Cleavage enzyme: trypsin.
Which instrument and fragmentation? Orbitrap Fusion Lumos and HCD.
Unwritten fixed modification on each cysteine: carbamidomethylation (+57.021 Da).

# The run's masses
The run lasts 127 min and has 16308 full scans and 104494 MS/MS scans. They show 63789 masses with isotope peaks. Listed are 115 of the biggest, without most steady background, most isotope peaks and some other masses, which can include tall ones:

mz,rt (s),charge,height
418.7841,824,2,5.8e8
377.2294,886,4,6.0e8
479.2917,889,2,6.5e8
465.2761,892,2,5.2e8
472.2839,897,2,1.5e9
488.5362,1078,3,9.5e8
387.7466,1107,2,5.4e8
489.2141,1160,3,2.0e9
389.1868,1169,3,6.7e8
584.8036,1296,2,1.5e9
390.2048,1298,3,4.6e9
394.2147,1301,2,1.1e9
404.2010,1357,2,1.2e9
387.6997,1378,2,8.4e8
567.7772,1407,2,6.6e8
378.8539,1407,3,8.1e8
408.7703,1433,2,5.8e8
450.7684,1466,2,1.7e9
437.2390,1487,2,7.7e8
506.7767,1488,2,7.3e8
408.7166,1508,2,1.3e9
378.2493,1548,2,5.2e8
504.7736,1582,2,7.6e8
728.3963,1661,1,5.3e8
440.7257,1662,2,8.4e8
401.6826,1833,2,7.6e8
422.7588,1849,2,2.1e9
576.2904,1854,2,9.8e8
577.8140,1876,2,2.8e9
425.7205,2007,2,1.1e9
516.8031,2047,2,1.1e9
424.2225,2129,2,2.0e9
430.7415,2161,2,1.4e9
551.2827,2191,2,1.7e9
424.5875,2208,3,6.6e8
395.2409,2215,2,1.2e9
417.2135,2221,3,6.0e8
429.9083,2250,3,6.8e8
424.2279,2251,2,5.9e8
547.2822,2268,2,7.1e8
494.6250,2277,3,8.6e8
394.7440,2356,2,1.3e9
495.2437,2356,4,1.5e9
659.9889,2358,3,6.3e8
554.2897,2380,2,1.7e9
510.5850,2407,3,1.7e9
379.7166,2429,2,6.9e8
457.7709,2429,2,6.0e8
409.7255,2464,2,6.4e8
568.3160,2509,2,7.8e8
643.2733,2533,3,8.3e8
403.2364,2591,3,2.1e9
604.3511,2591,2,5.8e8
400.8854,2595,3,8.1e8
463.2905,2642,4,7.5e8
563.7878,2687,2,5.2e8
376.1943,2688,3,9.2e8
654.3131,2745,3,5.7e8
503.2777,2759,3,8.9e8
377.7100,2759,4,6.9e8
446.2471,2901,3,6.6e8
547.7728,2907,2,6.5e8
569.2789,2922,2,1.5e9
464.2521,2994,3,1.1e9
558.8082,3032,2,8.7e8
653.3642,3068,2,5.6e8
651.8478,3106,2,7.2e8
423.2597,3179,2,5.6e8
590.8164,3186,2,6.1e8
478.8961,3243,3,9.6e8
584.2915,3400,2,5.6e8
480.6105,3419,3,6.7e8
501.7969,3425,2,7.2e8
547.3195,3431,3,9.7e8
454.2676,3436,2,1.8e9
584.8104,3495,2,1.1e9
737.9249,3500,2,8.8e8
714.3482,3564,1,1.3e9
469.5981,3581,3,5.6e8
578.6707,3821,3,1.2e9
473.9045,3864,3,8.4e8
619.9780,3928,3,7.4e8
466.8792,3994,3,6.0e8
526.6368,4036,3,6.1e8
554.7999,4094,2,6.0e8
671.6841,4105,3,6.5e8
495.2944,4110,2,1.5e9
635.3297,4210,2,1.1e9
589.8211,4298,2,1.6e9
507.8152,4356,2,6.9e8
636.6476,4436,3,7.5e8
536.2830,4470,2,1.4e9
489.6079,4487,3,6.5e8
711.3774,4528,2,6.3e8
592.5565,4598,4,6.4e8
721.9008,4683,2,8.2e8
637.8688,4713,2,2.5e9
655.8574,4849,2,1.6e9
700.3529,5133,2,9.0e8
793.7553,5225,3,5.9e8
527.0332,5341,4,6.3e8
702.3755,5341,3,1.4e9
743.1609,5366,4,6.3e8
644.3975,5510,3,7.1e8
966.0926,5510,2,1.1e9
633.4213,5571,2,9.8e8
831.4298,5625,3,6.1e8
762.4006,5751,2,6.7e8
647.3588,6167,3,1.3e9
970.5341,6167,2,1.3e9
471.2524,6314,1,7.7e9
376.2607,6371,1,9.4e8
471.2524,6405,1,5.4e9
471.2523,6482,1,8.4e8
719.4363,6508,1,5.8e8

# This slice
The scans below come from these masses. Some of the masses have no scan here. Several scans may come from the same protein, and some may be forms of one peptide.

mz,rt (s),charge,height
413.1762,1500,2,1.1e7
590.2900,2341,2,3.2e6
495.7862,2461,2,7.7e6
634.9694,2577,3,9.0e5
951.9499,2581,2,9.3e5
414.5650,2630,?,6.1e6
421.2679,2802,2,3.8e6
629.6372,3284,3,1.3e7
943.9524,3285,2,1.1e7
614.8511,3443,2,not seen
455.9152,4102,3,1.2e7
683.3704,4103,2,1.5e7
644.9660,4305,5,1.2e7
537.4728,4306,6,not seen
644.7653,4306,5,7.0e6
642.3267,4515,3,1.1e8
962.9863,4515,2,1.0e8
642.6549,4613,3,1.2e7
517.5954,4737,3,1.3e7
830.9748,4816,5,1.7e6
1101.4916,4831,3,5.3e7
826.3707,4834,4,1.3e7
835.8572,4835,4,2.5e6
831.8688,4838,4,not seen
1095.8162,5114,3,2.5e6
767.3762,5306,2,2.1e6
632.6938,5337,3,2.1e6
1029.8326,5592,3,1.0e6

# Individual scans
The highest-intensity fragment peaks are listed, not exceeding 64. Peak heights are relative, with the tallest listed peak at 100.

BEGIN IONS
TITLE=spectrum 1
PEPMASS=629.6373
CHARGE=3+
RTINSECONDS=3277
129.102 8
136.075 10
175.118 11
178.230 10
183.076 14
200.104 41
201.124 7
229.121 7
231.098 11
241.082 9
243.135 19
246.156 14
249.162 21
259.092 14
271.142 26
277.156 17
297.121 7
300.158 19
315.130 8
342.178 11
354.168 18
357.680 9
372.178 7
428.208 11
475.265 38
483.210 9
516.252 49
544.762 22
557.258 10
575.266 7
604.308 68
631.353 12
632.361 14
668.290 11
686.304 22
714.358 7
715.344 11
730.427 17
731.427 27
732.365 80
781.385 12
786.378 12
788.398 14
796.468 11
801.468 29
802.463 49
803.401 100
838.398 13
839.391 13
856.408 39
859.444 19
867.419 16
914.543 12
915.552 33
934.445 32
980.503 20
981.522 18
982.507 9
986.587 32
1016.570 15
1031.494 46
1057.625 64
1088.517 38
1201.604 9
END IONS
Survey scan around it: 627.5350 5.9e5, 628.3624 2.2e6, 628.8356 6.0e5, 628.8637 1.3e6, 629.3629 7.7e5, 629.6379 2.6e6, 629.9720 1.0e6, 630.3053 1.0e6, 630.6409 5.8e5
Best hit: EELEGQLGPMAQETQAR
Assignment confidence: high
Peak assignments: y1 (175.118), a2 (231.098), b2-H2O (241.082), internal-EL (243.135), y2 (246.156), b2 (259.092), internal-EGQ-H2O (297.121), internal-LEG (300.158), internal-EGQ (315.130), b3-H2O (354.168), y6-H2O++ (357.680), b3 (372.178), y4 (475.265), b4-H2O (483.210), y9++ (516.252), y10++ (544.762), y5 (604.308), b6-H2O (668.290), b6 (686.304), y6-H2O (714.358), y6-NH3 (715.344), y6 (732.365), y7-NH3 (786.378), y7 (803.401), b8-H2O (838.398), b8 (856.408), y8 (934.445), y9 (1031.494), y10 (1088.517), y11 (1201.604)
Probably co-isolated: AQAALAVNISAAR/2 at m/z 628.36, with b2 (200.104), b3 (271.142), b4 (342.178), y6 (631.353), y7 (730.427), y9 (914.543)

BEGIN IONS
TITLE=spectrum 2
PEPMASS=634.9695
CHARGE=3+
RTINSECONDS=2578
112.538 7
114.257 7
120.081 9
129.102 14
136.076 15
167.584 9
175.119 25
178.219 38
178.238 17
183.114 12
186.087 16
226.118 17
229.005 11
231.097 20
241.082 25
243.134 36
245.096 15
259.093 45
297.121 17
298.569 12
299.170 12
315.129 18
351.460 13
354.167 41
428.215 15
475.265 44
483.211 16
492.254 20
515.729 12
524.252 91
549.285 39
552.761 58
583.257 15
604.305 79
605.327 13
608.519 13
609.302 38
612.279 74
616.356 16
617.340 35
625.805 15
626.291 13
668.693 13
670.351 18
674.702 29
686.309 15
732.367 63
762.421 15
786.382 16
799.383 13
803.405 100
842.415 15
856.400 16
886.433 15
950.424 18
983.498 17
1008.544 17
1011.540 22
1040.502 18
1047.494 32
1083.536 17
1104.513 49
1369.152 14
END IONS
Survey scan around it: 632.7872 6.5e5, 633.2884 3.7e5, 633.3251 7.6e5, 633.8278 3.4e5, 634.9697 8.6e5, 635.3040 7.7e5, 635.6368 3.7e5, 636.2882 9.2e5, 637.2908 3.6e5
Relative to scan 1, this peptide measures about 16.00 Da heavier. Shared peaks include scan 1's b2, b6, b8, y1, y4, y5, y6 and y7. Moved by the same mass, divided by the ion's charge: that scan's y8 to 950.424, y9 to 1047.494, y9++ to 524.252, y10 to 1104.513, y10++ to 552.761.
Best hit: EELEGQLGPM[+15.9949]AQETQAR
Assignment confidence: high
Peak assignments: y1 (175.119), internal-GQ (186.087), a2 (231.097), b2-H2O (241.082), internal-EL (243.134), internal-PM[+15.9949] (245.096), b2 (259.093), internal-EGQ-H2O (297.121), internal-GQL (299.170), internal-EGQ (315.129), b3-H2O (354.167), internal-LEGQ (428.215), y4 (475.265), b4-H2O (483.211), y9-CH4SO++ (492.254), y9-NH3++ (515.729), y9++ (524.252), y10++ (552.761), y5 (604.305), y11++ (609.302), b6 (686.309), y6 (732.367), y7-NH3 (786.382), b7 (799.383), y7 (803.405), b8 (856.400), y8 (950.424), y9-CH4SO (983.498), y9 (1047.494), y10 (1104.513)

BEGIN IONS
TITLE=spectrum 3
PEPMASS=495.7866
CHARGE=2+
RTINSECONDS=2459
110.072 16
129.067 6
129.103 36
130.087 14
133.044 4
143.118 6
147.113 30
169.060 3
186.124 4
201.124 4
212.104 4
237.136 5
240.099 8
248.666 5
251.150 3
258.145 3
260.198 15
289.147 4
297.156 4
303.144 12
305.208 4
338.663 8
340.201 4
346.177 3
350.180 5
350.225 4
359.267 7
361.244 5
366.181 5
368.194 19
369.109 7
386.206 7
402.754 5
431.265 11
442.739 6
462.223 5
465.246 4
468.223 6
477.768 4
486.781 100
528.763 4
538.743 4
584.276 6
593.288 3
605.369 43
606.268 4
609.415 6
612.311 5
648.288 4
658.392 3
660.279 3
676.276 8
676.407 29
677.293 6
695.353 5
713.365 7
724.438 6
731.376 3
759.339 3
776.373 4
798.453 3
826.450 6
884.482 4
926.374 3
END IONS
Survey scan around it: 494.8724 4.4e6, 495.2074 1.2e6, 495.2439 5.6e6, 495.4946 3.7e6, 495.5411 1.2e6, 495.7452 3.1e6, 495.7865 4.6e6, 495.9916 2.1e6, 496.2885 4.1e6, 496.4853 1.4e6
Best hit: EGKAPFTLK
Assignment confidence: high
Peak assignments: y1-H2O (129.103), y1-NH3 (130.087), y1 (147.113), b2-H2O (169.060), internal-GK (186.124), y2 (260.198), b3-H2O (297.156), internal-PFT (346.177), y3 (361.244), b4-H2O (368.194), b4 (386.206), y7++ (402.754), y8++ (431.265), b5-H2O (465.246), precursor-H2O++ (486.781), y5 (605.369), b6-H2O (612.311), y6-H2O (658.392), y6 (676.407), b7-H2O (713.365), b7 (731.376), b8-H2O (826.450)

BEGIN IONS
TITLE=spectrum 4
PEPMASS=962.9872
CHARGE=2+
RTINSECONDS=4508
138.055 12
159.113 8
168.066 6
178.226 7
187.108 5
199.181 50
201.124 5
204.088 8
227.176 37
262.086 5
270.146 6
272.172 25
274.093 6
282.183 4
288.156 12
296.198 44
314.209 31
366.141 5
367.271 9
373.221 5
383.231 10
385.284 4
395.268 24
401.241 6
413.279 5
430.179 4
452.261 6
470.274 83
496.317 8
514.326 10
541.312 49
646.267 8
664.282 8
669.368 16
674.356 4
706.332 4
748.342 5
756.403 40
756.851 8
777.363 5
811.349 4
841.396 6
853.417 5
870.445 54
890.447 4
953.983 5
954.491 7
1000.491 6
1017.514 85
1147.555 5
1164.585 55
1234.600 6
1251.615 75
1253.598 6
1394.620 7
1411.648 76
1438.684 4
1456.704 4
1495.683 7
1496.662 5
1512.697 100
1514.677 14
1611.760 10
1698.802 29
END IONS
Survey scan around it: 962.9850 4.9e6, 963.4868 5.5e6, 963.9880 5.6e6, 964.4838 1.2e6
Best hit: IISVTCSFFNSQAPTPR
Assignment confidence: high
Peak assignments: internal-SV-CO (159.113), internal-SV (187.108), a2 (199.181), internal-IS (201.124), b2 (227.176), internal-TC (262.086), internal-APT (270.146), y2 (272.172), internal-SVT (288.156), b3-H2O (296.198), b3 (314.209), y3 (373.221), a4 (385.284), b4-H2O (395.268), internal-ISVT (401.241), b4 (413.279), y4-H2O (452.261), y4 (470.274), b5-H2O (496.317), b5 (514.326), y5 (541.312), y6 (669.368), b6 (674.356), y12++ (706.332), y13-NH3++ (748.342), y7 (756.403), y13++ (756.851), y15-NH3++ (841.396), y8-NH3 (853.417), y8 (870.445), b8-H2O (890.447), precursor-H2O++ (953.983), precursor-H2O++ M+1 (954.491), y9-NH3 (1000.491), y9 (1017.514), y10-NH3 (1147.555), y10 (1164.585), y11-NH3 (1234.600), y11 (1251.615), y12-NH3 (1394.620), y12 (1411.648), b13-NH3 (1438.684), y13 (1512.697), y14 (1611.760), y15 (1698.802)

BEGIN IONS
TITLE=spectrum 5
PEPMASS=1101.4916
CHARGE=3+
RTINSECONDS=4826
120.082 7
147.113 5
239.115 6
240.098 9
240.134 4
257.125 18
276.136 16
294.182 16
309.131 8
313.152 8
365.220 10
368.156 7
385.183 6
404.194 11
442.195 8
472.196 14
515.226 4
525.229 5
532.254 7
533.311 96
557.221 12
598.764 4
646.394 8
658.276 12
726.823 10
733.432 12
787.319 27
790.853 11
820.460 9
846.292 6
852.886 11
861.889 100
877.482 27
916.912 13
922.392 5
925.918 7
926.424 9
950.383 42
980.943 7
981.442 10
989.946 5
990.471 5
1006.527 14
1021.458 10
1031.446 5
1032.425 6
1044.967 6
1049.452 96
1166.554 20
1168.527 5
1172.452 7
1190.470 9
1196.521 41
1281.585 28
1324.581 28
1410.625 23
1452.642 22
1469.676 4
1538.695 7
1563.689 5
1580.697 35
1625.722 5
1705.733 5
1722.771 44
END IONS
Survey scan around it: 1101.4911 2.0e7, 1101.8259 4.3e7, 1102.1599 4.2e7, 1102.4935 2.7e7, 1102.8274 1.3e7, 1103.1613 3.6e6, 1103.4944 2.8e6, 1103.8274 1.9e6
Best hit: GNHYWEYVFQQQPSQEDCEGSSLPAAFK
Assignment confidence: high
Peak assignments: immonium F (120.082), y1 (147.113), internal-PAA (240.134), internal-QQ (257.125), internal-FQ (276.136), y2 (294.182), b3 (309.131), internal-QPS (313.152), y3 (365.220), internal-QQQ (385.183), internal-FQQ (404.194), internal-PSQE (442.195), b4 (472.196), b8++ (525.229), internal-FQQQ (532.254), y5 (533.311), internal-PSQED (557.221), b9++ (598.764), y6 (646.394), b5 (658.276), b11++ (726.823), y7 (733.432), b6 (787.319), b12++ (790.853), y8 (820.460), y16-H2O++ (852.886), y16++ (861.889), y9 (877.482), y17-H2O++ (916.912), a7 (922.392), y17++ (925.918), y17++ M+1 (926.424), b7 (950.383), y18-H2O++ (980.943), y18-NH3++ (981.442), y18++ (989.946), y10 (1006.527), a8 (1021.458), b8-H2O (1031.446), b8-NH3 (1032.425), y19-H2O++ (1044.967), b8 (1049.452), y11 (1166.554), y21-NH3++ (1168.527), b9 (1196.521), y12 (1281.585), b10 (1324.581), y13 (1410.625), b11 (1452.642), y14 (1538.695), b12 (1580.697), y15 (1625.722), y16-NH3 (1705.733), y16 (1722.771)

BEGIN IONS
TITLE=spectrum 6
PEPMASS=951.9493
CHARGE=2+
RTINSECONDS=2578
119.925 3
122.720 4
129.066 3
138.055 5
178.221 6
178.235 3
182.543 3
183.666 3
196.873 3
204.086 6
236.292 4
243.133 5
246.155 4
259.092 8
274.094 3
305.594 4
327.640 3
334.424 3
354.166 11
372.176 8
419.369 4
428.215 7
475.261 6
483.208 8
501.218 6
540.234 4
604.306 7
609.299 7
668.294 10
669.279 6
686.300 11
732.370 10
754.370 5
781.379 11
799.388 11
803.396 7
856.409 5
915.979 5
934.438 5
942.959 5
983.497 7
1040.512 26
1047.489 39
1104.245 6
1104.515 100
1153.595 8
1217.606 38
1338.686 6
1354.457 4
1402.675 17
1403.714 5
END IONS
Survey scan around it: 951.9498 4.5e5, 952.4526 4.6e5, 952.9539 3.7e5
The same neutral mass as scan 2, at another charge and at about the same time. Recurring here: scan 2's b8, y4, y5, y6, y7, y9, y10 and y11++.
Best hit: EELEGQLGPM[+15.9949]AQETQAR
Assignment confidence: high
Peak assignments: internal-EL (243.133), y2 (246.155), b2 (259.092), b3-H2O (354.166), b3 (372.176), internal-LEGQ (428.215), y4 (475.261), b4-H2O (483.208), b4 (501.218), b5-H2O (540.234), y5 (604.306), y11++ (609.299), b6-H2O (668.294), b6-NH3 (669.279), b6 (686.300), y6 (732.370), b7-H2O (781.379), b7 (799.388), y7 (803.396), b8 (856.409), precursor-H2O++ (942.959), y9-CH4SO (983.497), y10-CH4SO (1040.512), y9 (1047.489), y10 (1104.515), y11-CH4SO (1153.595), y11 (1217.606), y13 (1402.675)

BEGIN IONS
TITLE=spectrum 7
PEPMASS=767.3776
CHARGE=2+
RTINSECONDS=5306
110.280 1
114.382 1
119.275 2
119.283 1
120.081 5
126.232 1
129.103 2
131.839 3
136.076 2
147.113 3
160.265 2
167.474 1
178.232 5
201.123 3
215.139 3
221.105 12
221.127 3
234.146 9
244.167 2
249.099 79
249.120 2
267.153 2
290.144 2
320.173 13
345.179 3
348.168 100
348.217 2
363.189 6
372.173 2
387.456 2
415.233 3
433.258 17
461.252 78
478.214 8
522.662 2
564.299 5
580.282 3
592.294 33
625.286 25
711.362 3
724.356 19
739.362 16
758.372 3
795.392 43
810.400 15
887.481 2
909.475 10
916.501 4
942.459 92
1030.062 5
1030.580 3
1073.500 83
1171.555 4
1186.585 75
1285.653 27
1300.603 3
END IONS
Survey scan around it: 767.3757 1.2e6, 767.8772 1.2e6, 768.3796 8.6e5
Best hit: [-17.0265]-QHVLMFAVFDESK
Assignment confidence: high
Peak assignments: immonium F (120.081), y1-H2O (129.103), y1 (147.113), a2 (221.105), y2 (234.146), b2 (249.099), a3 (320.173), y3-H2O (345.179), b3 (348.168), y3 (363.189), a4 (433.258), b4 (461.252), y4 (478.214), a5 (564.299), b5 (592.294), y5 (625.286), a6 (711.362), y6 (724.356), b6 (739.362), precursor-H2O++ (758.372), y7 (795.392), b7 (810.400), b8 (909.475), y8 (942.459), y9 (1073.500), b10 (1171.555), y10 (1186.585), y11 (1285.653), b11 (1300.603)

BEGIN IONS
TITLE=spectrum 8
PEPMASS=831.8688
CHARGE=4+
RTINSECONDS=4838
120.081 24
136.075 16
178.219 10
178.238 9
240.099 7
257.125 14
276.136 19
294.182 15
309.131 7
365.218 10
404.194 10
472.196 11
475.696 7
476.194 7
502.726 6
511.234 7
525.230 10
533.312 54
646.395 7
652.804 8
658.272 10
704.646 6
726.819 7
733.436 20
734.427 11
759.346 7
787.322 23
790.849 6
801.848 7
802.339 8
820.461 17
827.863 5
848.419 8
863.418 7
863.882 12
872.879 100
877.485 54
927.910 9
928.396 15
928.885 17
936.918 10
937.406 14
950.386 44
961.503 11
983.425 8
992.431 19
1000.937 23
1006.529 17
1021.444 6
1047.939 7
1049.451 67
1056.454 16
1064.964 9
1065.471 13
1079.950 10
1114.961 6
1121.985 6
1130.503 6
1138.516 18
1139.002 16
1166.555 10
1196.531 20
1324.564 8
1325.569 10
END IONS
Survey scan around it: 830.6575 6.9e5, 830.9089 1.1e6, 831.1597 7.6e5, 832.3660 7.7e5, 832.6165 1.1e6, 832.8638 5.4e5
Relative to scan 5, the neutral mass is about 21.99 Da heavier. The peaks in common include scan 5's y3, y5, y6, y7, y8, y9, y10 and y11. Shifted by that mass, divided by the ion's charge: scan 5's y16++ to 872.879, y17++ to 936.918, y18++ to 1000.937.
Best hit: GNHYWEYVFQQQPSQEDCEGSSLPAAFK plus a sodium ion in place of a proton (+21.982 Da), site not determined
Assignment confidence: fairly high
Peak assignments: immonium F (120.081), immonium Y (136.075), internal-QQ (257.125), internal-FQ (276.136), y2 (294.182), b3 (309.131), y3 (365.218), internal-FQQ (404.194), b4 (472.196), b7++ (475.696), b7++ M+1 (476.194), b8++ (525.230), y5 (533.312), y6 (646.395), b5 (658.272), b11++ (726.819), y7 (733.436), b6 (787.322), b12++ (790.849), y8 (820.461), y16-H2O++ (863.882), y16++ (872.879), y9 (877.485), y17-H2O++ (927.910), y17-NH3++ (928.396), y17++ (936.918), b7 (950.386), y18-NH3++ (992.431), y18++ (1000.937), y10 (1006.529), b8 (1049.451), y19-NH3++ (1056.454), y19++ (1064.964), y19++ M+1 (1065.471), b17++ (1079.950), y20++ (1138.516), y11 (1166.555), b9 (1196.531), b10 (1324.564), y23-NH3++ (1325.569)

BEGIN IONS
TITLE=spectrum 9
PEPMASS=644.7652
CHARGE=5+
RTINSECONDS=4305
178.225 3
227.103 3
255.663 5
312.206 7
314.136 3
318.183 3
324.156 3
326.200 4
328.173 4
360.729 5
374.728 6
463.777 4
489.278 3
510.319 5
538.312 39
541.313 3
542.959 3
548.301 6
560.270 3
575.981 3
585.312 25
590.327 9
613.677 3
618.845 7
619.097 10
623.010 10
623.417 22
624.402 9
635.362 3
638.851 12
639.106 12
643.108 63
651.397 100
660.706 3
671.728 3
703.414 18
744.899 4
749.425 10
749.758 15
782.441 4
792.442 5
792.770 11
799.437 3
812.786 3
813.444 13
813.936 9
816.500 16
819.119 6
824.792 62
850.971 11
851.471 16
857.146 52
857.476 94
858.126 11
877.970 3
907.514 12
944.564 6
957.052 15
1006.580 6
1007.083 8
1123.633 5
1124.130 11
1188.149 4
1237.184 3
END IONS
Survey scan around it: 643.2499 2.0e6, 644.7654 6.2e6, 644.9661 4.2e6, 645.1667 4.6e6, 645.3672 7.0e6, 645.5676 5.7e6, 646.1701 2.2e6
Best hit: NRGPILPPESFVVLHRPTQHQILTNLSR
Assignment confidence: high
Peak assignments: internal-PE (227.103), internal-PES (314.136), internal-PPE (324.156), b6++ (326.200), b3 (328.173), b7++ (374.728), y8-H2O++ (463.777), y4 (489.278), a5 (510.319), b5 (538.312), y9++ (541.313), internal-PESFV (560.270), y5 (590.327), b6 (651.397), y6 (703.414), y19+++ (749.425), y19+++ M+1 (749.758), y13++ (782.441), y20+++ (792.442), y20+++ M+1 (792.770), y7 (816.500), y21+++ (824.792), y14++ (850.971), y14++ M+1 (851.471), y22+++ (857.146), y22+++ M+1 (857.476), y15++ (907.514), y8 (944.564), y16++ (957.052), y17++ (1006.580), y17++ M+1 (1007.083), y19++ (1123.633), y19++ M+1 (1124.130), y20++ (1188.149)

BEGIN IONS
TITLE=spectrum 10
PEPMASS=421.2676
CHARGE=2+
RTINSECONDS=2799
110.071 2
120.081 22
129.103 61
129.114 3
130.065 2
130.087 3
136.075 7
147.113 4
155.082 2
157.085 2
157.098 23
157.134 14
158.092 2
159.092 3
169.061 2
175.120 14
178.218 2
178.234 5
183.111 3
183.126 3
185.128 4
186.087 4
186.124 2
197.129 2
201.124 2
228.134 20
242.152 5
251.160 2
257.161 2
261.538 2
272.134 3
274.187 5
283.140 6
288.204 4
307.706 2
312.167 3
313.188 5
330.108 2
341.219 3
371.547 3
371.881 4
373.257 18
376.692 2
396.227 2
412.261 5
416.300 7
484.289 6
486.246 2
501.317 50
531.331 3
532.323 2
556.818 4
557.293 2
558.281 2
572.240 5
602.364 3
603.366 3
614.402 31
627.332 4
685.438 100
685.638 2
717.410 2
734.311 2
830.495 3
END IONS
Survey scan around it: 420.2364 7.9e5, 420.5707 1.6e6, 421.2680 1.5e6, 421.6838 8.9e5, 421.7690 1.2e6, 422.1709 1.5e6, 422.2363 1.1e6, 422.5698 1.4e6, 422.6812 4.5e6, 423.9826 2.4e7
Best hit: GVALQVVR
Assignment confidence: high
Peak assignments: a2 (129.103), immonium R (129.114), b2 (157.098), internal-AL-CO (157.134), y1-NH3 (158.092), y1 (175.120), internal-AL (185.128), b3 (228.134), internal-LQ (242.152), y4++ (251.160), y2-NH3 (257.161), y2 (274.187), y5++ (307.706), internal-ALQ (313.188), b4 (341.219), y3 (373.257), precursor-H2O++ (412.261), y4-NH3 (484.289), y4 (501.317), y5 (614.402), y6 (685.438)

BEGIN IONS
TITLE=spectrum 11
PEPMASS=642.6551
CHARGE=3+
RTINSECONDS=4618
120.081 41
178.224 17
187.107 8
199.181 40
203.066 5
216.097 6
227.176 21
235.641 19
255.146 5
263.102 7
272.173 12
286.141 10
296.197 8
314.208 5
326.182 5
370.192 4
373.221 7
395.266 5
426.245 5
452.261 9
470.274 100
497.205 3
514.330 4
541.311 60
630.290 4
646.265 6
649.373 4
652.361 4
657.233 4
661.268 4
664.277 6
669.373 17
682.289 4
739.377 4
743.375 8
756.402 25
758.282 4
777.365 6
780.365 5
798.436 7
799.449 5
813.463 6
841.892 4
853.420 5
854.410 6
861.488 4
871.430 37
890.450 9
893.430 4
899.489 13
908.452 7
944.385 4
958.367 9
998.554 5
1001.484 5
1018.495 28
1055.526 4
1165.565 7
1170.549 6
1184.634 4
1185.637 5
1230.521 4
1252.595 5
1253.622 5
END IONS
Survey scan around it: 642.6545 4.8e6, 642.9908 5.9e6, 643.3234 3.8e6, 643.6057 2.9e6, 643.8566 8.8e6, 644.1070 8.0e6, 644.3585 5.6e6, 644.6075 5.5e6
Against scan 4, this peptide measures about 0.98 Da heavier. Shared peaks include scan 4's b3, b5, y2, y3, y4, y5, y6 and y7. Moved by the same mass: scan 4's y8 to 871.430, y9 to 1018.495, y10 to 1165.565, y11 to 1252.595.
Best hit: IISVTCSFFN[+0.9840]SQAPTPR
Assignment confidence: high
Peak assignments: immonium F (120.081), internal-SV (187.107), a2 (199.181), internal-N[+0.9840]S (203.066), internal-SQ (216.097), b2 (227.176), y4++ (235.641), y2-NH3 (255.146), internal-FN[+0.9840] (263.102), y2 (272.173), b3-H2O (296.197), b3 (314.208), y6-H2O++ (326.182), y7-NH3++ (370.192), y3 (373.221), b4-H2O (395.266), y4-H2O (452.261), y4 (470.274), internal-SFFN[+0.9840] (497.205), b5 (514.330), y5 (541.311), y6 (669.373), y7-NH3 (739.377), b7-H2O (743.375), y7 (756.402), y8-H2O (853.420), y8-NH3 (854.410), y8 (871.430), b8-H2O (890.450), b8 (908.452), y9 (1018.495), b9 (1055.526), y10 (1165.565), b10 (1170.549), y11 (1252.595)

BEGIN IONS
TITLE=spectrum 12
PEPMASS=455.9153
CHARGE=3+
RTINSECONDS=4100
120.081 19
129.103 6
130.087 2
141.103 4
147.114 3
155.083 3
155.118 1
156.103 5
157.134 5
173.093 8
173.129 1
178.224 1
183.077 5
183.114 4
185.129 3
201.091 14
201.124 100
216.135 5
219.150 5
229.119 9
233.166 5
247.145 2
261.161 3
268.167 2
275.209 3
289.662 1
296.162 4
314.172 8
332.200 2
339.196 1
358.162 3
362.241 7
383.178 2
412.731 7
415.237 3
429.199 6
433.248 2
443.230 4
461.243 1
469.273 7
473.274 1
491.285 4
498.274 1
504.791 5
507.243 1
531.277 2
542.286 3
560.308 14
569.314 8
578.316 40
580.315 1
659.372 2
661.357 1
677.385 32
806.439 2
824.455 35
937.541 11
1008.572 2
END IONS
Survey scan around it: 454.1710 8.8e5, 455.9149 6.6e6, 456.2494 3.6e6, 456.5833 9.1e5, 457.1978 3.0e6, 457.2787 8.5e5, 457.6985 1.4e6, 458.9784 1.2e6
Best hit: DIEALFVSESKK
Assignment confidence: high
Peak assignments: immonium F (120.081), y1-H2O (129.103), y1-NH3 (130.087), y1 (147.114), internal-AL-CO (157.134), internal-AL (185.129), a2 (201.124), internal-SK (216.135), internal-FV-CO (219.150), b2 (229.119), internal-LF-CO (233.166), internal-FV (247.145), internal-LF (261.161), y2 (275.209), y5++ (289.662), internal-IEA-H2O (296.162), internal-IEA (314.172), internal-ALF (332.200), y6++ (339.196), b3 (358.162), y3 (362.241), y7++ (412.731), b4 (429.199), internal-EALF (461.243), y8++ (469.273), y4-H2O (473.274), y4 (491.285), y9++ (504.791), b5 (542.286), y5-H2O (560.308), y10++ (569.314), y5 (578.316), y6-H2O (659.372), y6 (677.385), y7-H2O (806.439), y7 (824.455), y8 (937.541), y9 (1008.572)

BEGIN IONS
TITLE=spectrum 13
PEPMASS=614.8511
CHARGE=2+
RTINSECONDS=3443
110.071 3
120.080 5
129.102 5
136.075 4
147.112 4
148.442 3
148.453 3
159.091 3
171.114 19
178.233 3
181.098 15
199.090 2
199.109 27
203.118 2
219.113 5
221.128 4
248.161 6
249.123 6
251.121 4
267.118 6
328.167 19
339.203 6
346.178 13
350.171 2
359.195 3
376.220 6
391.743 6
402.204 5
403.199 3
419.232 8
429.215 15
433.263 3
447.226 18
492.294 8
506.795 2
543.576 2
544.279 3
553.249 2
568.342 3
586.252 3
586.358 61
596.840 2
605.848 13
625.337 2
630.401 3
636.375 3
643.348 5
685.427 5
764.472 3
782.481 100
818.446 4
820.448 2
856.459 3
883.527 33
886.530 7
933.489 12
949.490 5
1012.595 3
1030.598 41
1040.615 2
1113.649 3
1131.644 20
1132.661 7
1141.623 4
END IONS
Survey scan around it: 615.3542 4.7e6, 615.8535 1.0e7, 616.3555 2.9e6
Best hit: PTFTPVPIQTK
Assignment confidence: high
Peak assignments: immonium F (120.080), y1-H2O (129.102), y1 (147.112), a2 (171.114), b2-H2O (181.098), b2 (199.109), internal-TF-CO (221.128), y2 (248.161), internal-TF (249.123), b3-H2O (328.167), internal-PIQ (339.203), b3 (346.178), internal-TFT (350.171), y3-NH3 (359.195), y3 (376.220), y7++ (391.743), a4 (419.232), b4-H2O (429.215), y8-H2O++ (433.263), b4 (447.226), y9-H2O++ (506.795), b5 (544.279), y5-H2O (568.342), y5 (586.358), precursor-H2O++ (605.848), b6-H2O (625.337), internal-PVPIQT (636.375), b6 (643.348), y6 (685.427), y7-H2O (764.472), y7 (782.481), y8 (883.527), y9-H2O (1012.595), y9 (1030.598), y10 (1131.644)

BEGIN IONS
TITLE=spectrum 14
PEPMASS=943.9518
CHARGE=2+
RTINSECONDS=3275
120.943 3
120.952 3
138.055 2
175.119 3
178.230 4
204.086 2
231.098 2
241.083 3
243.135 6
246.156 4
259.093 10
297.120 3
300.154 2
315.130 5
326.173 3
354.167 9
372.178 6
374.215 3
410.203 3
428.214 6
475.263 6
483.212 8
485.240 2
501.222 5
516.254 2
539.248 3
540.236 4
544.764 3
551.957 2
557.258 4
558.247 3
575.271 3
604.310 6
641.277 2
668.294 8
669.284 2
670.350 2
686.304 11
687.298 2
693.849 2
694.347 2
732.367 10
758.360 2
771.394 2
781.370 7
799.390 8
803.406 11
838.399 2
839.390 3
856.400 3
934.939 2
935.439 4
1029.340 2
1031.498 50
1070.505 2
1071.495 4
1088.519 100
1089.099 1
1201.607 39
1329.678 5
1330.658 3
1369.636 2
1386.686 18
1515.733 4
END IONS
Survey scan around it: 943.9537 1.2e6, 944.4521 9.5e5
Same neutral mass as scan 1, at another charge and at about the same time. Recurring here: that scan's y5, y6, y7, y9, y9++, y10, y10++ and y11.
Best hit: EELEGQLGPMAQETQAR
Assignment confidence: high
Peak assignments: y1 (175.119), a2 (231.098), b2-H2O (241.083), internal-EL (243.135), y2 (246.156), b2 (259.093), internal-EGQ-H2O (297.120), internal-EGQ (315.130), b3-H2O (354.167), b3 (372.178), y3 (374.215), internal-LEGQ (428.214), y4 (475.263), b4-H2O (483.212), b4 (501.222), y9++ (516.254), b5-H2O (540.236), y10++ (544.764), b5 (558.247), y5 (604.310), b6-H2O (668.294), b6-NH3 (669.284), b6 (686.304), y13++ (693.849), y13++ M+1 (694.347), y6 (732.367), y14++ (758.360), a7 (771.394), b7-H2O (781.370), b7 (799.390), y7 (803.406), b8-H2O (838.399), b8-NH3 (839.390), b8 (856.400), precursor-H2O++ (934.939), precursor-NH3++ (935.439), y9 (1031.498), y10-H2O (1070.505), y10-NH3 (1071.495), y10 (1088.519), y11 (1201.607), y12 (1329.678), y13 (1386.686), y14 (1515.733)

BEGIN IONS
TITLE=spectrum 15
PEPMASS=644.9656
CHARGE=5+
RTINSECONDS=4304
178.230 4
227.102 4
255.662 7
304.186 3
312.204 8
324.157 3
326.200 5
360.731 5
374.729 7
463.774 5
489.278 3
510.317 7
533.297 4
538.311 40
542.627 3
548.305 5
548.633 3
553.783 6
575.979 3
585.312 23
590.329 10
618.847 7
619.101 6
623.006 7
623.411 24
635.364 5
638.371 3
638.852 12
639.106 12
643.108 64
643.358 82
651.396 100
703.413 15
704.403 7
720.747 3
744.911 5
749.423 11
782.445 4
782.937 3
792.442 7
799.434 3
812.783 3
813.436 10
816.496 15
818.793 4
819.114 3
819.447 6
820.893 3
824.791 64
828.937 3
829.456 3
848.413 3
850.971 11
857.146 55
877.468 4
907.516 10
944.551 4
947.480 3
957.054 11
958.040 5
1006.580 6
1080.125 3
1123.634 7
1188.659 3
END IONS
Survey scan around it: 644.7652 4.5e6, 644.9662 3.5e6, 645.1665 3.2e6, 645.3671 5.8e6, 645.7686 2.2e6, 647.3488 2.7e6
Best hit: NRGPILPPESFVVLHRPTQHQILTNLSR at M+1
Assignment confidence: high
Peak assignments: internal-PE (227.102), internal-PPE (324.157), b6++ (326.200), b7++ (374.729), y8-H2O++ (463.774), y4 (489.278), a5 (510.317), b5 (538.311), y5 (590.329), y16+++ (638.371), b6 (651.396), y6 (703.413), y19+++ (749.423), y13++ (782.445), y20+++ (792.442), y7 (816.496), y21+++ (824.791), y14++ (850.971), y22+++ (857.146), y15++ (907.516), y8 (944.551), y16++ (957.054), y17++ (1006.580), y18++ (1080.125), y19++ (1123.634)

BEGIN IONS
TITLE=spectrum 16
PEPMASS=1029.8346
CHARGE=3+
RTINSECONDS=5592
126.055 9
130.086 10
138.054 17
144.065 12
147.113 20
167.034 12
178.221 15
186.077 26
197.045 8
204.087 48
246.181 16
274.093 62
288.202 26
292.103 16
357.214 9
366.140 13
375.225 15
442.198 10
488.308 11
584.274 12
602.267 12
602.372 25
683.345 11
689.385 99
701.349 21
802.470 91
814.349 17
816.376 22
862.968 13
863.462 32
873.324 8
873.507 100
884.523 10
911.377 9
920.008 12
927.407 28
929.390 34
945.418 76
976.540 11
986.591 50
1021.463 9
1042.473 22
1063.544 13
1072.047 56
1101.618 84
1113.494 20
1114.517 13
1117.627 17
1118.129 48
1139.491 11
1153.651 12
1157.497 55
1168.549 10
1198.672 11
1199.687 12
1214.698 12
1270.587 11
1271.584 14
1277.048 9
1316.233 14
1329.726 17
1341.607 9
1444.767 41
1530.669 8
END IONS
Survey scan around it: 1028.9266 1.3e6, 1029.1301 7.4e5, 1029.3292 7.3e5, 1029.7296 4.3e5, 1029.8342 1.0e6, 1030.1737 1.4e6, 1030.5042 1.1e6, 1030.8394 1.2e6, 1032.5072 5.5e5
Best hit: LSQSGEVDEPAGTDSGLDDLDLALSNLEVK
Assignment confidence: high
Peak assignments: y1-NH3 (130.086), y1 (147.113), y2 (246.181), y3-H2O (357.214), y3 (375.225), internal-PAGTD (442.198), y4 (488.308), b6-H2O (584.274), y6 (689.385), b7 (701.349), y7 (802.470), b8 (816.376), y8 (873.507), b9-H2O (927.407), b9 (945.418), y9 (986.591), b10 (1042.473), y21++ (1072.047), y10 (1101.618), y11 (1214.698), b13 (1271.584), y12 (1329.726), y13 (1444.767), b16 (1530.669)

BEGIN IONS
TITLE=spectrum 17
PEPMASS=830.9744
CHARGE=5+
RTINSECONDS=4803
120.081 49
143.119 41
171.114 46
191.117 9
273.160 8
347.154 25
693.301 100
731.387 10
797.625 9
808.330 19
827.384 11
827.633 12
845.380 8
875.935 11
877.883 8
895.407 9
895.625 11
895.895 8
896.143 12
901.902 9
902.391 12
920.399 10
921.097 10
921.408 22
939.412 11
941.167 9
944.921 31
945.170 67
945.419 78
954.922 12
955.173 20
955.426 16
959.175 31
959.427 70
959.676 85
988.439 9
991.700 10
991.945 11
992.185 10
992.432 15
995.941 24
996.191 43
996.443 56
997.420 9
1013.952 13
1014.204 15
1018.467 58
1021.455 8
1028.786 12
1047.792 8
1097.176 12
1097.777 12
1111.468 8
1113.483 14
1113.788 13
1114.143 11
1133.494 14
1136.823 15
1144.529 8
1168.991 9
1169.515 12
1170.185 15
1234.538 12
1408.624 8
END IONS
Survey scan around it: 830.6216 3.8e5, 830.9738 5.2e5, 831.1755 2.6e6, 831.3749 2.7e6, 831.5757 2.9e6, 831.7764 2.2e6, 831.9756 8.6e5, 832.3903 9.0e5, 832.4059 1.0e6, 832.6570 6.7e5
Best hit: VAFGPTAVACTFRGEHLDMCQALSCHTDPLDPSSCSR
Assignment confidence: fairly high
Peak assignments: immonium F (120.081), a2 (143.119), b2 (171.114), y6++ (347.154), y6 (693.301), y7 (808.330), precursor-H2O^5 (827.384), y16++ (901.902), y8 (921.408), y9 (1018.467), y19++ (1111.468), y10 (1133.494), y29+++ (1136.823), y20++ (1168.991), y11 (1234.538)

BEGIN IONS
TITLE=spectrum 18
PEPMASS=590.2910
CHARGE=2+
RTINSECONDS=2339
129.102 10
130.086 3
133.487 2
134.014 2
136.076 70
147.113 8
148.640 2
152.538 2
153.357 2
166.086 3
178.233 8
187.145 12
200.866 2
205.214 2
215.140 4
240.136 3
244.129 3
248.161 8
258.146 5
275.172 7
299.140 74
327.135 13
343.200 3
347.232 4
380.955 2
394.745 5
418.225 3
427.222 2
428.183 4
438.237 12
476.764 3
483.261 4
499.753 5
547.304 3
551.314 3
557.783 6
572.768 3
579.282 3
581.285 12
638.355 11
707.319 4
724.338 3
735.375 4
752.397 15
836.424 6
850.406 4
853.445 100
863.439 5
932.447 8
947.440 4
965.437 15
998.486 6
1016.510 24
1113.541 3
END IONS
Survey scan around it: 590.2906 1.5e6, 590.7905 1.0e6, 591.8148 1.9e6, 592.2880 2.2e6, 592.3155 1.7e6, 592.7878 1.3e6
Best hit: YYTNSLYQK
Assignment confidence: high
Peak assignments: y1-H2O (129.102), y1-NH3 (130.086), immonium Y (136.076), y1 (147.113), y2-NH3 (258.146), y2 (275.172), a2 (299.140), b2 (327.135), y7-H2O++ (418.225), y7++ (427.222), b3 (428.183), y3 (438.237), y8-H2O++ (499.753), precursor-H2O++ (581.285), y5 (638.355), b6-H2O (724.338), y6-NH3 (735.375), y6 (752.397), y7-NH3 (836.424), y7 (853.445), y8-H2O (998.486), y8 (1016.510)

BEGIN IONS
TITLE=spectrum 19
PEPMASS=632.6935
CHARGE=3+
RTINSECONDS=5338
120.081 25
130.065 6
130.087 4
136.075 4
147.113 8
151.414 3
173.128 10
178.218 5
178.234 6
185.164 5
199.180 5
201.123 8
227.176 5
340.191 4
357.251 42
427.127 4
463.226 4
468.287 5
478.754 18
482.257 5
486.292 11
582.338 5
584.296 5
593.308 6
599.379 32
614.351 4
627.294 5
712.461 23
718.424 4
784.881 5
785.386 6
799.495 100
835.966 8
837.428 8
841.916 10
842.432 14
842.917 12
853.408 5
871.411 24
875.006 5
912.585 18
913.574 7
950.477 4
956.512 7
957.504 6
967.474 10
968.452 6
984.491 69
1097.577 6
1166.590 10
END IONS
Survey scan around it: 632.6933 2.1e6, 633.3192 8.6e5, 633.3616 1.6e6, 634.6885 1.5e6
Best hit: FSLNHNTGLISILEPLK
Assignment confidence: high
Peak assignments: immonium F (120.081), y1-NH3 (130.087), y1 (147.113), internal-SL-CO (173.128), internal-LI-CO (199.180), internal-SL (201.123), internal-LI (227.176), y3 (357.251), y4-H2O (468.287), y4 (486.292), b11-NH3++ (584.296), y5 (599.379), y6 (712.461), y7 (799.495), b8-H2O (853.408), b8 (871.411), y16++ (875.006), y8 (912.585), b9-NH3 (967.474), b9 (984.491), b10 (1097.577), b11-H2O (1166.590)

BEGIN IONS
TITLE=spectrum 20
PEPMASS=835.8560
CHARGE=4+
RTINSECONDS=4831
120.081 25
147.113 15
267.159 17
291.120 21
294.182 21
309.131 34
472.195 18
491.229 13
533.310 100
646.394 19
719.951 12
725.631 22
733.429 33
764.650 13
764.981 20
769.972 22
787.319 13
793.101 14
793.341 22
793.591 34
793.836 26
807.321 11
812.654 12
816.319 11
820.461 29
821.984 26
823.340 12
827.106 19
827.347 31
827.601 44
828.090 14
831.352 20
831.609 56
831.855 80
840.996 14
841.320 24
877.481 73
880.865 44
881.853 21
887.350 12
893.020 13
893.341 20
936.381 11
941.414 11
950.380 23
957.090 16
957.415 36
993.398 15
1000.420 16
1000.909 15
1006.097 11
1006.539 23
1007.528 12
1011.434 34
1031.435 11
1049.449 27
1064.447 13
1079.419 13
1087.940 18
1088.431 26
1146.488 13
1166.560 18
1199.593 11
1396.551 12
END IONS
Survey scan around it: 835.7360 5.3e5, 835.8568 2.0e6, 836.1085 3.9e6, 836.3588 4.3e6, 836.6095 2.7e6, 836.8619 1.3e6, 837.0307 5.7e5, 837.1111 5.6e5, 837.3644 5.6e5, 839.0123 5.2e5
Against scan 5, this peptide measures about 37.94 Da heavier. Recurring here: scan 5's y2, y5, y6, y7, y8, y9, y10 and y11. Moved by the same mass, divided by the ion's charge: scan 5's y16++ to 880.865.
Best hit: GNHYWEYVFQQQPSQEDCEGSSLPAAFK plus a calcium ion in place of two protons (+37.947 Da), site not determined
Assignment confidence: fairly high
Peak assignments: immonium F (120.081), y1 (147.113), y5++ (267.159), b3-H2O (291.120), y2 (294.182), b3 (309.131), b4 (472.195), y5 (533.310), y6 (646.394), y7 (733.429), b6 (787.319), y8 (820.461), y15-H2O++ (823.340), precursor-H2O++++ (831.352), precursor-NH3++++ (831.609), precursor-NH3++++ M+1 (831.855), y9 (877.481), y16++ (880.865), y17-NH3++ (936.381), b7 (950.380), y18-NH3++ (1000.420), y10 (1006.539), b16++ (1011.434), b8-H2O (1031.435), b8 (1049.449), y19-NH3++ (1064.447), b17-NH3++ (1079.419), b17++ (1087.940), y20++ (1146.488), y11 (1166.560)

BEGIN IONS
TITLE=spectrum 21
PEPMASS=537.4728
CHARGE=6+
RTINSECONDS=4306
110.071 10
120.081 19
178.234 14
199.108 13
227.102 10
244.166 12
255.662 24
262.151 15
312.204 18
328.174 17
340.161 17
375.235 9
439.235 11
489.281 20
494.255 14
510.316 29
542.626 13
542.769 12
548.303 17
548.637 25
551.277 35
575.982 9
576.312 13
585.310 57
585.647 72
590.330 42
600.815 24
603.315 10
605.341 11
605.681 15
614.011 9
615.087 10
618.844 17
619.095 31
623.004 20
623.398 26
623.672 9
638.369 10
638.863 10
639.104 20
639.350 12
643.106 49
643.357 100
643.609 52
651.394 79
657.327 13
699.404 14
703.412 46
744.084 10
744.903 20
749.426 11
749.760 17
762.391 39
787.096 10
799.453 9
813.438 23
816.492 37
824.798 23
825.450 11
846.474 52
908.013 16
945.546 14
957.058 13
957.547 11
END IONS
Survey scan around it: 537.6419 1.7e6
Same neutral mass as scan 9, at another charge and at about the same time. Recurring here: scan 9's b6, y4, y5, y6, y7, y16++, y19+++ and y21+++.
Best hit: NRGPILPPESFVVLHRPTQHQILTNLSR
Assignment confidence: fairly high
Peak assignments: immonium H (110.071), immonium F (120.081), y2 (262.151), b3 (328.174), y3 (375.235), y4 (489.281), y5 (590.330), y10++ (605.341), a6 (623.398), y16+++ (638.369), b6 (651.394), internal-PPESFV (657.327), y6 (703.412), y19+++ (749.426), y19+++ M+1 (749.760), y7 (816.492), y21+++ (824.798), y16++ (957.058)

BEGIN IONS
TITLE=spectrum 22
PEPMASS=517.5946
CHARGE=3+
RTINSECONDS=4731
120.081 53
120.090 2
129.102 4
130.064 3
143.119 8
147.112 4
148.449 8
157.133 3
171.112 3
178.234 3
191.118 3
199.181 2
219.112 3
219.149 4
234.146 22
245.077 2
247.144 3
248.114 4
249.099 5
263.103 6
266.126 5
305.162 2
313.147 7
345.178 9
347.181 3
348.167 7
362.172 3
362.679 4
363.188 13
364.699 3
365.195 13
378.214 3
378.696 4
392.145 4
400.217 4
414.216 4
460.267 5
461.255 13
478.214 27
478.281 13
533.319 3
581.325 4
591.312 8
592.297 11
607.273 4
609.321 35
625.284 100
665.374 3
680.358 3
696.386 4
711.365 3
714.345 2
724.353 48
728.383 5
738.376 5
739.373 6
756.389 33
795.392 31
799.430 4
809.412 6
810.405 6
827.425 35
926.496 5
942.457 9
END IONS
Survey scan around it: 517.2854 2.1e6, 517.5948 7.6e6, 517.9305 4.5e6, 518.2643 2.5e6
Compared with scan 7, this peptide measures about 17.02 Da heavier. The peaks in common include scan 7's y1, y2, y3, y4, y5, y6, y7 and y8. Shifted by that mass: that scan's b2 to 266.126, b3 to 365.195, b4 to 478.281, b5 to 609.321, b6 to 756.389.
Best hit: QHVLMFAVFDESK
Assignment confidence: high
Peak assignments: immonium F (120.081), y1-H2O (129.102), internal-AV-CO (143.119), y1 (147.112), internal-AV (171.112), internal-FA-CO (191.118), internal-FA (219.112), internal-VF-CO (219.149), y2 (234.146), internal-DE (245.077), internal-VF (247.144), b2-H2O (248.114), b2-NH3 (249.099), internal-FD (263.103), b2 (266.126), b5++ (305.162), y5++ (313.147), y3-H2O (345.178), b3-H2O (347.181), b3-NH3 (348.167), internal-VFD (362.172), y6++ (362.679), y3 (363.188), b3 (365.195), b6++ (378.696), internal-FDE (392.145), b7++ (414.216), b4-H2O (460.267), b4-NH3 (461.255), y4 (478.214), b4 (478.281), a5 (581.325), b5-H2O (591.312), b5-NH3 (592.297), y5-H2O (607.273), b5 (609.321), y5 (625.284), y6 (724.353), b6-H2O (738.376), b6 (756.389), y7 (795.392), a7 (799.430), b7-H2O (809.412), b7-NH3 (810.405), b7 (827.425), b8 (926.496), y8 (942.457)

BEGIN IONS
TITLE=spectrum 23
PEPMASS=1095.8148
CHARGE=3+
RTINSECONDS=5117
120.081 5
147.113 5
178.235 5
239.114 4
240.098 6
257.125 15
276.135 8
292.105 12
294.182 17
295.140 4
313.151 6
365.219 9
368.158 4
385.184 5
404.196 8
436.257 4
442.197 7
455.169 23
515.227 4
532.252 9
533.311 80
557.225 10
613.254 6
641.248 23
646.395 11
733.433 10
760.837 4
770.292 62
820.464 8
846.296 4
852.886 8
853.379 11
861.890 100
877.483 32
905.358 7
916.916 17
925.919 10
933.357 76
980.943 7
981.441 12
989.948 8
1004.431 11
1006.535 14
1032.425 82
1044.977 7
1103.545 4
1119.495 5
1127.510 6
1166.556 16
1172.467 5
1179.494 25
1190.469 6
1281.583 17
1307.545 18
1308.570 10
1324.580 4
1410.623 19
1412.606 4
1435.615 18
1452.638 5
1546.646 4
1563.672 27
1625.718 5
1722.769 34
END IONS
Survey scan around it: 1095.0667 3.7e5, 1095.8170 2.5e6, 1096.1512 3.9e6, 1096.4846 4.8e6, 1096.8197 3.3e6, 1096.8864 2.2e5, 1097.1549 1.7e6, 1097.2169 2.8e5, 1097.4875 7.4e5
Relative to scan 5, the neutral mass is about 17.03 Da lighter. The peaks in common include that scan's y11, y12, y13, y15, y16, y16++, y17++ and y18++. Shifted by that mass: that scan's b3 to 292.105, b4 to 455.169, b5 to 641.248, b6 to 770.292, b7 to 933.357.
Best hit: GN[-17.0265]HYWEYVFQQQPSQEDCEGSSLPAAFK
Assignment confidence: medium
Peak assignments: immonium F (120.081), y1 (147.113), internal-QQ (257.125), internal-FQ (276.135), b3 (292.105), y2 (294.182), internal-QPS-H2O (295.140), internal-QPS (313.151), y3 (365.219), internal-QQQ (385.184), internal-FQQ (404.196), y4 (436.257), internal-PSQE (442.197), b4 (455.169), internal-FQQQ (532.252), y5 (533.311), internal-PSQED (557.225), a5 (613.254), b5 (641.248), y6 (646.395), y7 (733.433), y14-H2O++ (760.837), b6 (770.292), y8 (820.464), y16-H2O++ (852.886), y16-NH3++ (853.379), y16++ (861.890), y9 (877.483), a7 (905.358), y17-H2O++ (916.916), y17++ (925.919), b7 (933.357), y18-H2O++ (980.943), y18-NH3++ (981.441), y18++ (989.948), a8 (1004.431), b8 (1032.425), y19-H2O++ (1044.977), y20++ (1127.510), y11 (1166.556), b9 (1179.494), y12 (1281.583), b10 (1307.545), y13 (1410.623), b11 (1435.615), b12-NH3 (1546.646), b12 (1563.672), y15 (1625.718), y16 (1722.769)

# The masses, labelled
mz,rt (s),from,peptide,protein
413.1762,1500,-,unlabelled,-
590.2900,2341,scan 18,YYTNSLYQK,-
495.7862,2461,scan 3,EGKAPFTLK,-
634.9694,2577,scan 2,EELEGQLGPM[+15.9949]AQETQAR,-
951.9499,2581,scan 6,EELEGQLGPM[+15.9949]AQETQAR,-
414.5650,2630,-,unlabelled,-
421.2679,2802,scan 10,GVALQVVR,Nrp2
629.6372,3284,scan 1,EELEGQLGPMAQETQAR,-
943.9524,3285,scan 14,EELEGQLGPMAQETQAR,-
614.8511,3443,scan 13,PTFTPVPIQTK,-
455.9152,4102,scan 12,DIEALFVSESKK,-
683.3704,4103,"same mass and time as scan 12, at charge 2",DIEALFVSESKK,-
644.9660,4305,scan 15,NRGPILPPESFVVLHRPTQHQILTNLSR at M+1,-
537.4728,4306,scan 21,NRGPILPPESFVVLHRPTQHQILTNLSR,-
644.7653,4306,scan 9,NRGPILPPESFVVLHRPTQHQILTNLSR,-
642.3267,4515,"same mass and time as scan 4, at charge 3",IISVTCSFFNSQAPTPR,-
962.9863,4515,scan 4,IISVTCSFFNSQAPTPR,-
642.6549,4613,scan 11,IISVTCSFFN[+0.9840]SQAPTPR,-
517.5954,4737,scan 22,QHVLMFAVFDESK,-
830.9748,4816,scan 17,VAFGPTAVACTFRGEHLDMCQALSCHTDPLDPSSCSR,-
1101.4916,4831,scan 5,GNHYWEYVFQQQPSQEDCEGSSLPAAFK,-
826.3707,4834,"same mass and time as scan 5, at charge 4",GNHYWEYVFQQQPSQEDCEGSSLPAAFK,-
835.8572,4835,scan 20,"GNHYWEYVFQQQPSQEDCEGSSLPAAFK plus a calcium ion in place of two protons (+37.947 Da), site not determined",-
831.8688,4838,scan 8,GNHYWEYVFQQQPSQEDCEGSSLPAAFK with a sodium ion in place of a proton (+21.982 Da); the site is not settled,-
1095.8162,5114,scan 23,GN[-17.0265]HYWEYVFQQQPSQEDCEGSSLPAAFK (uncertain),-
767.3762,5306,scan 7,[-17.0265]-QHVLMFAVFDESK,-
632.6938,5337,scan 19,FSLNHNTGLISILEPLK,-
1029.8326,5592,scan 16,LSQSGEVDEPAGTDSGLDDLDLALSNLEVK,-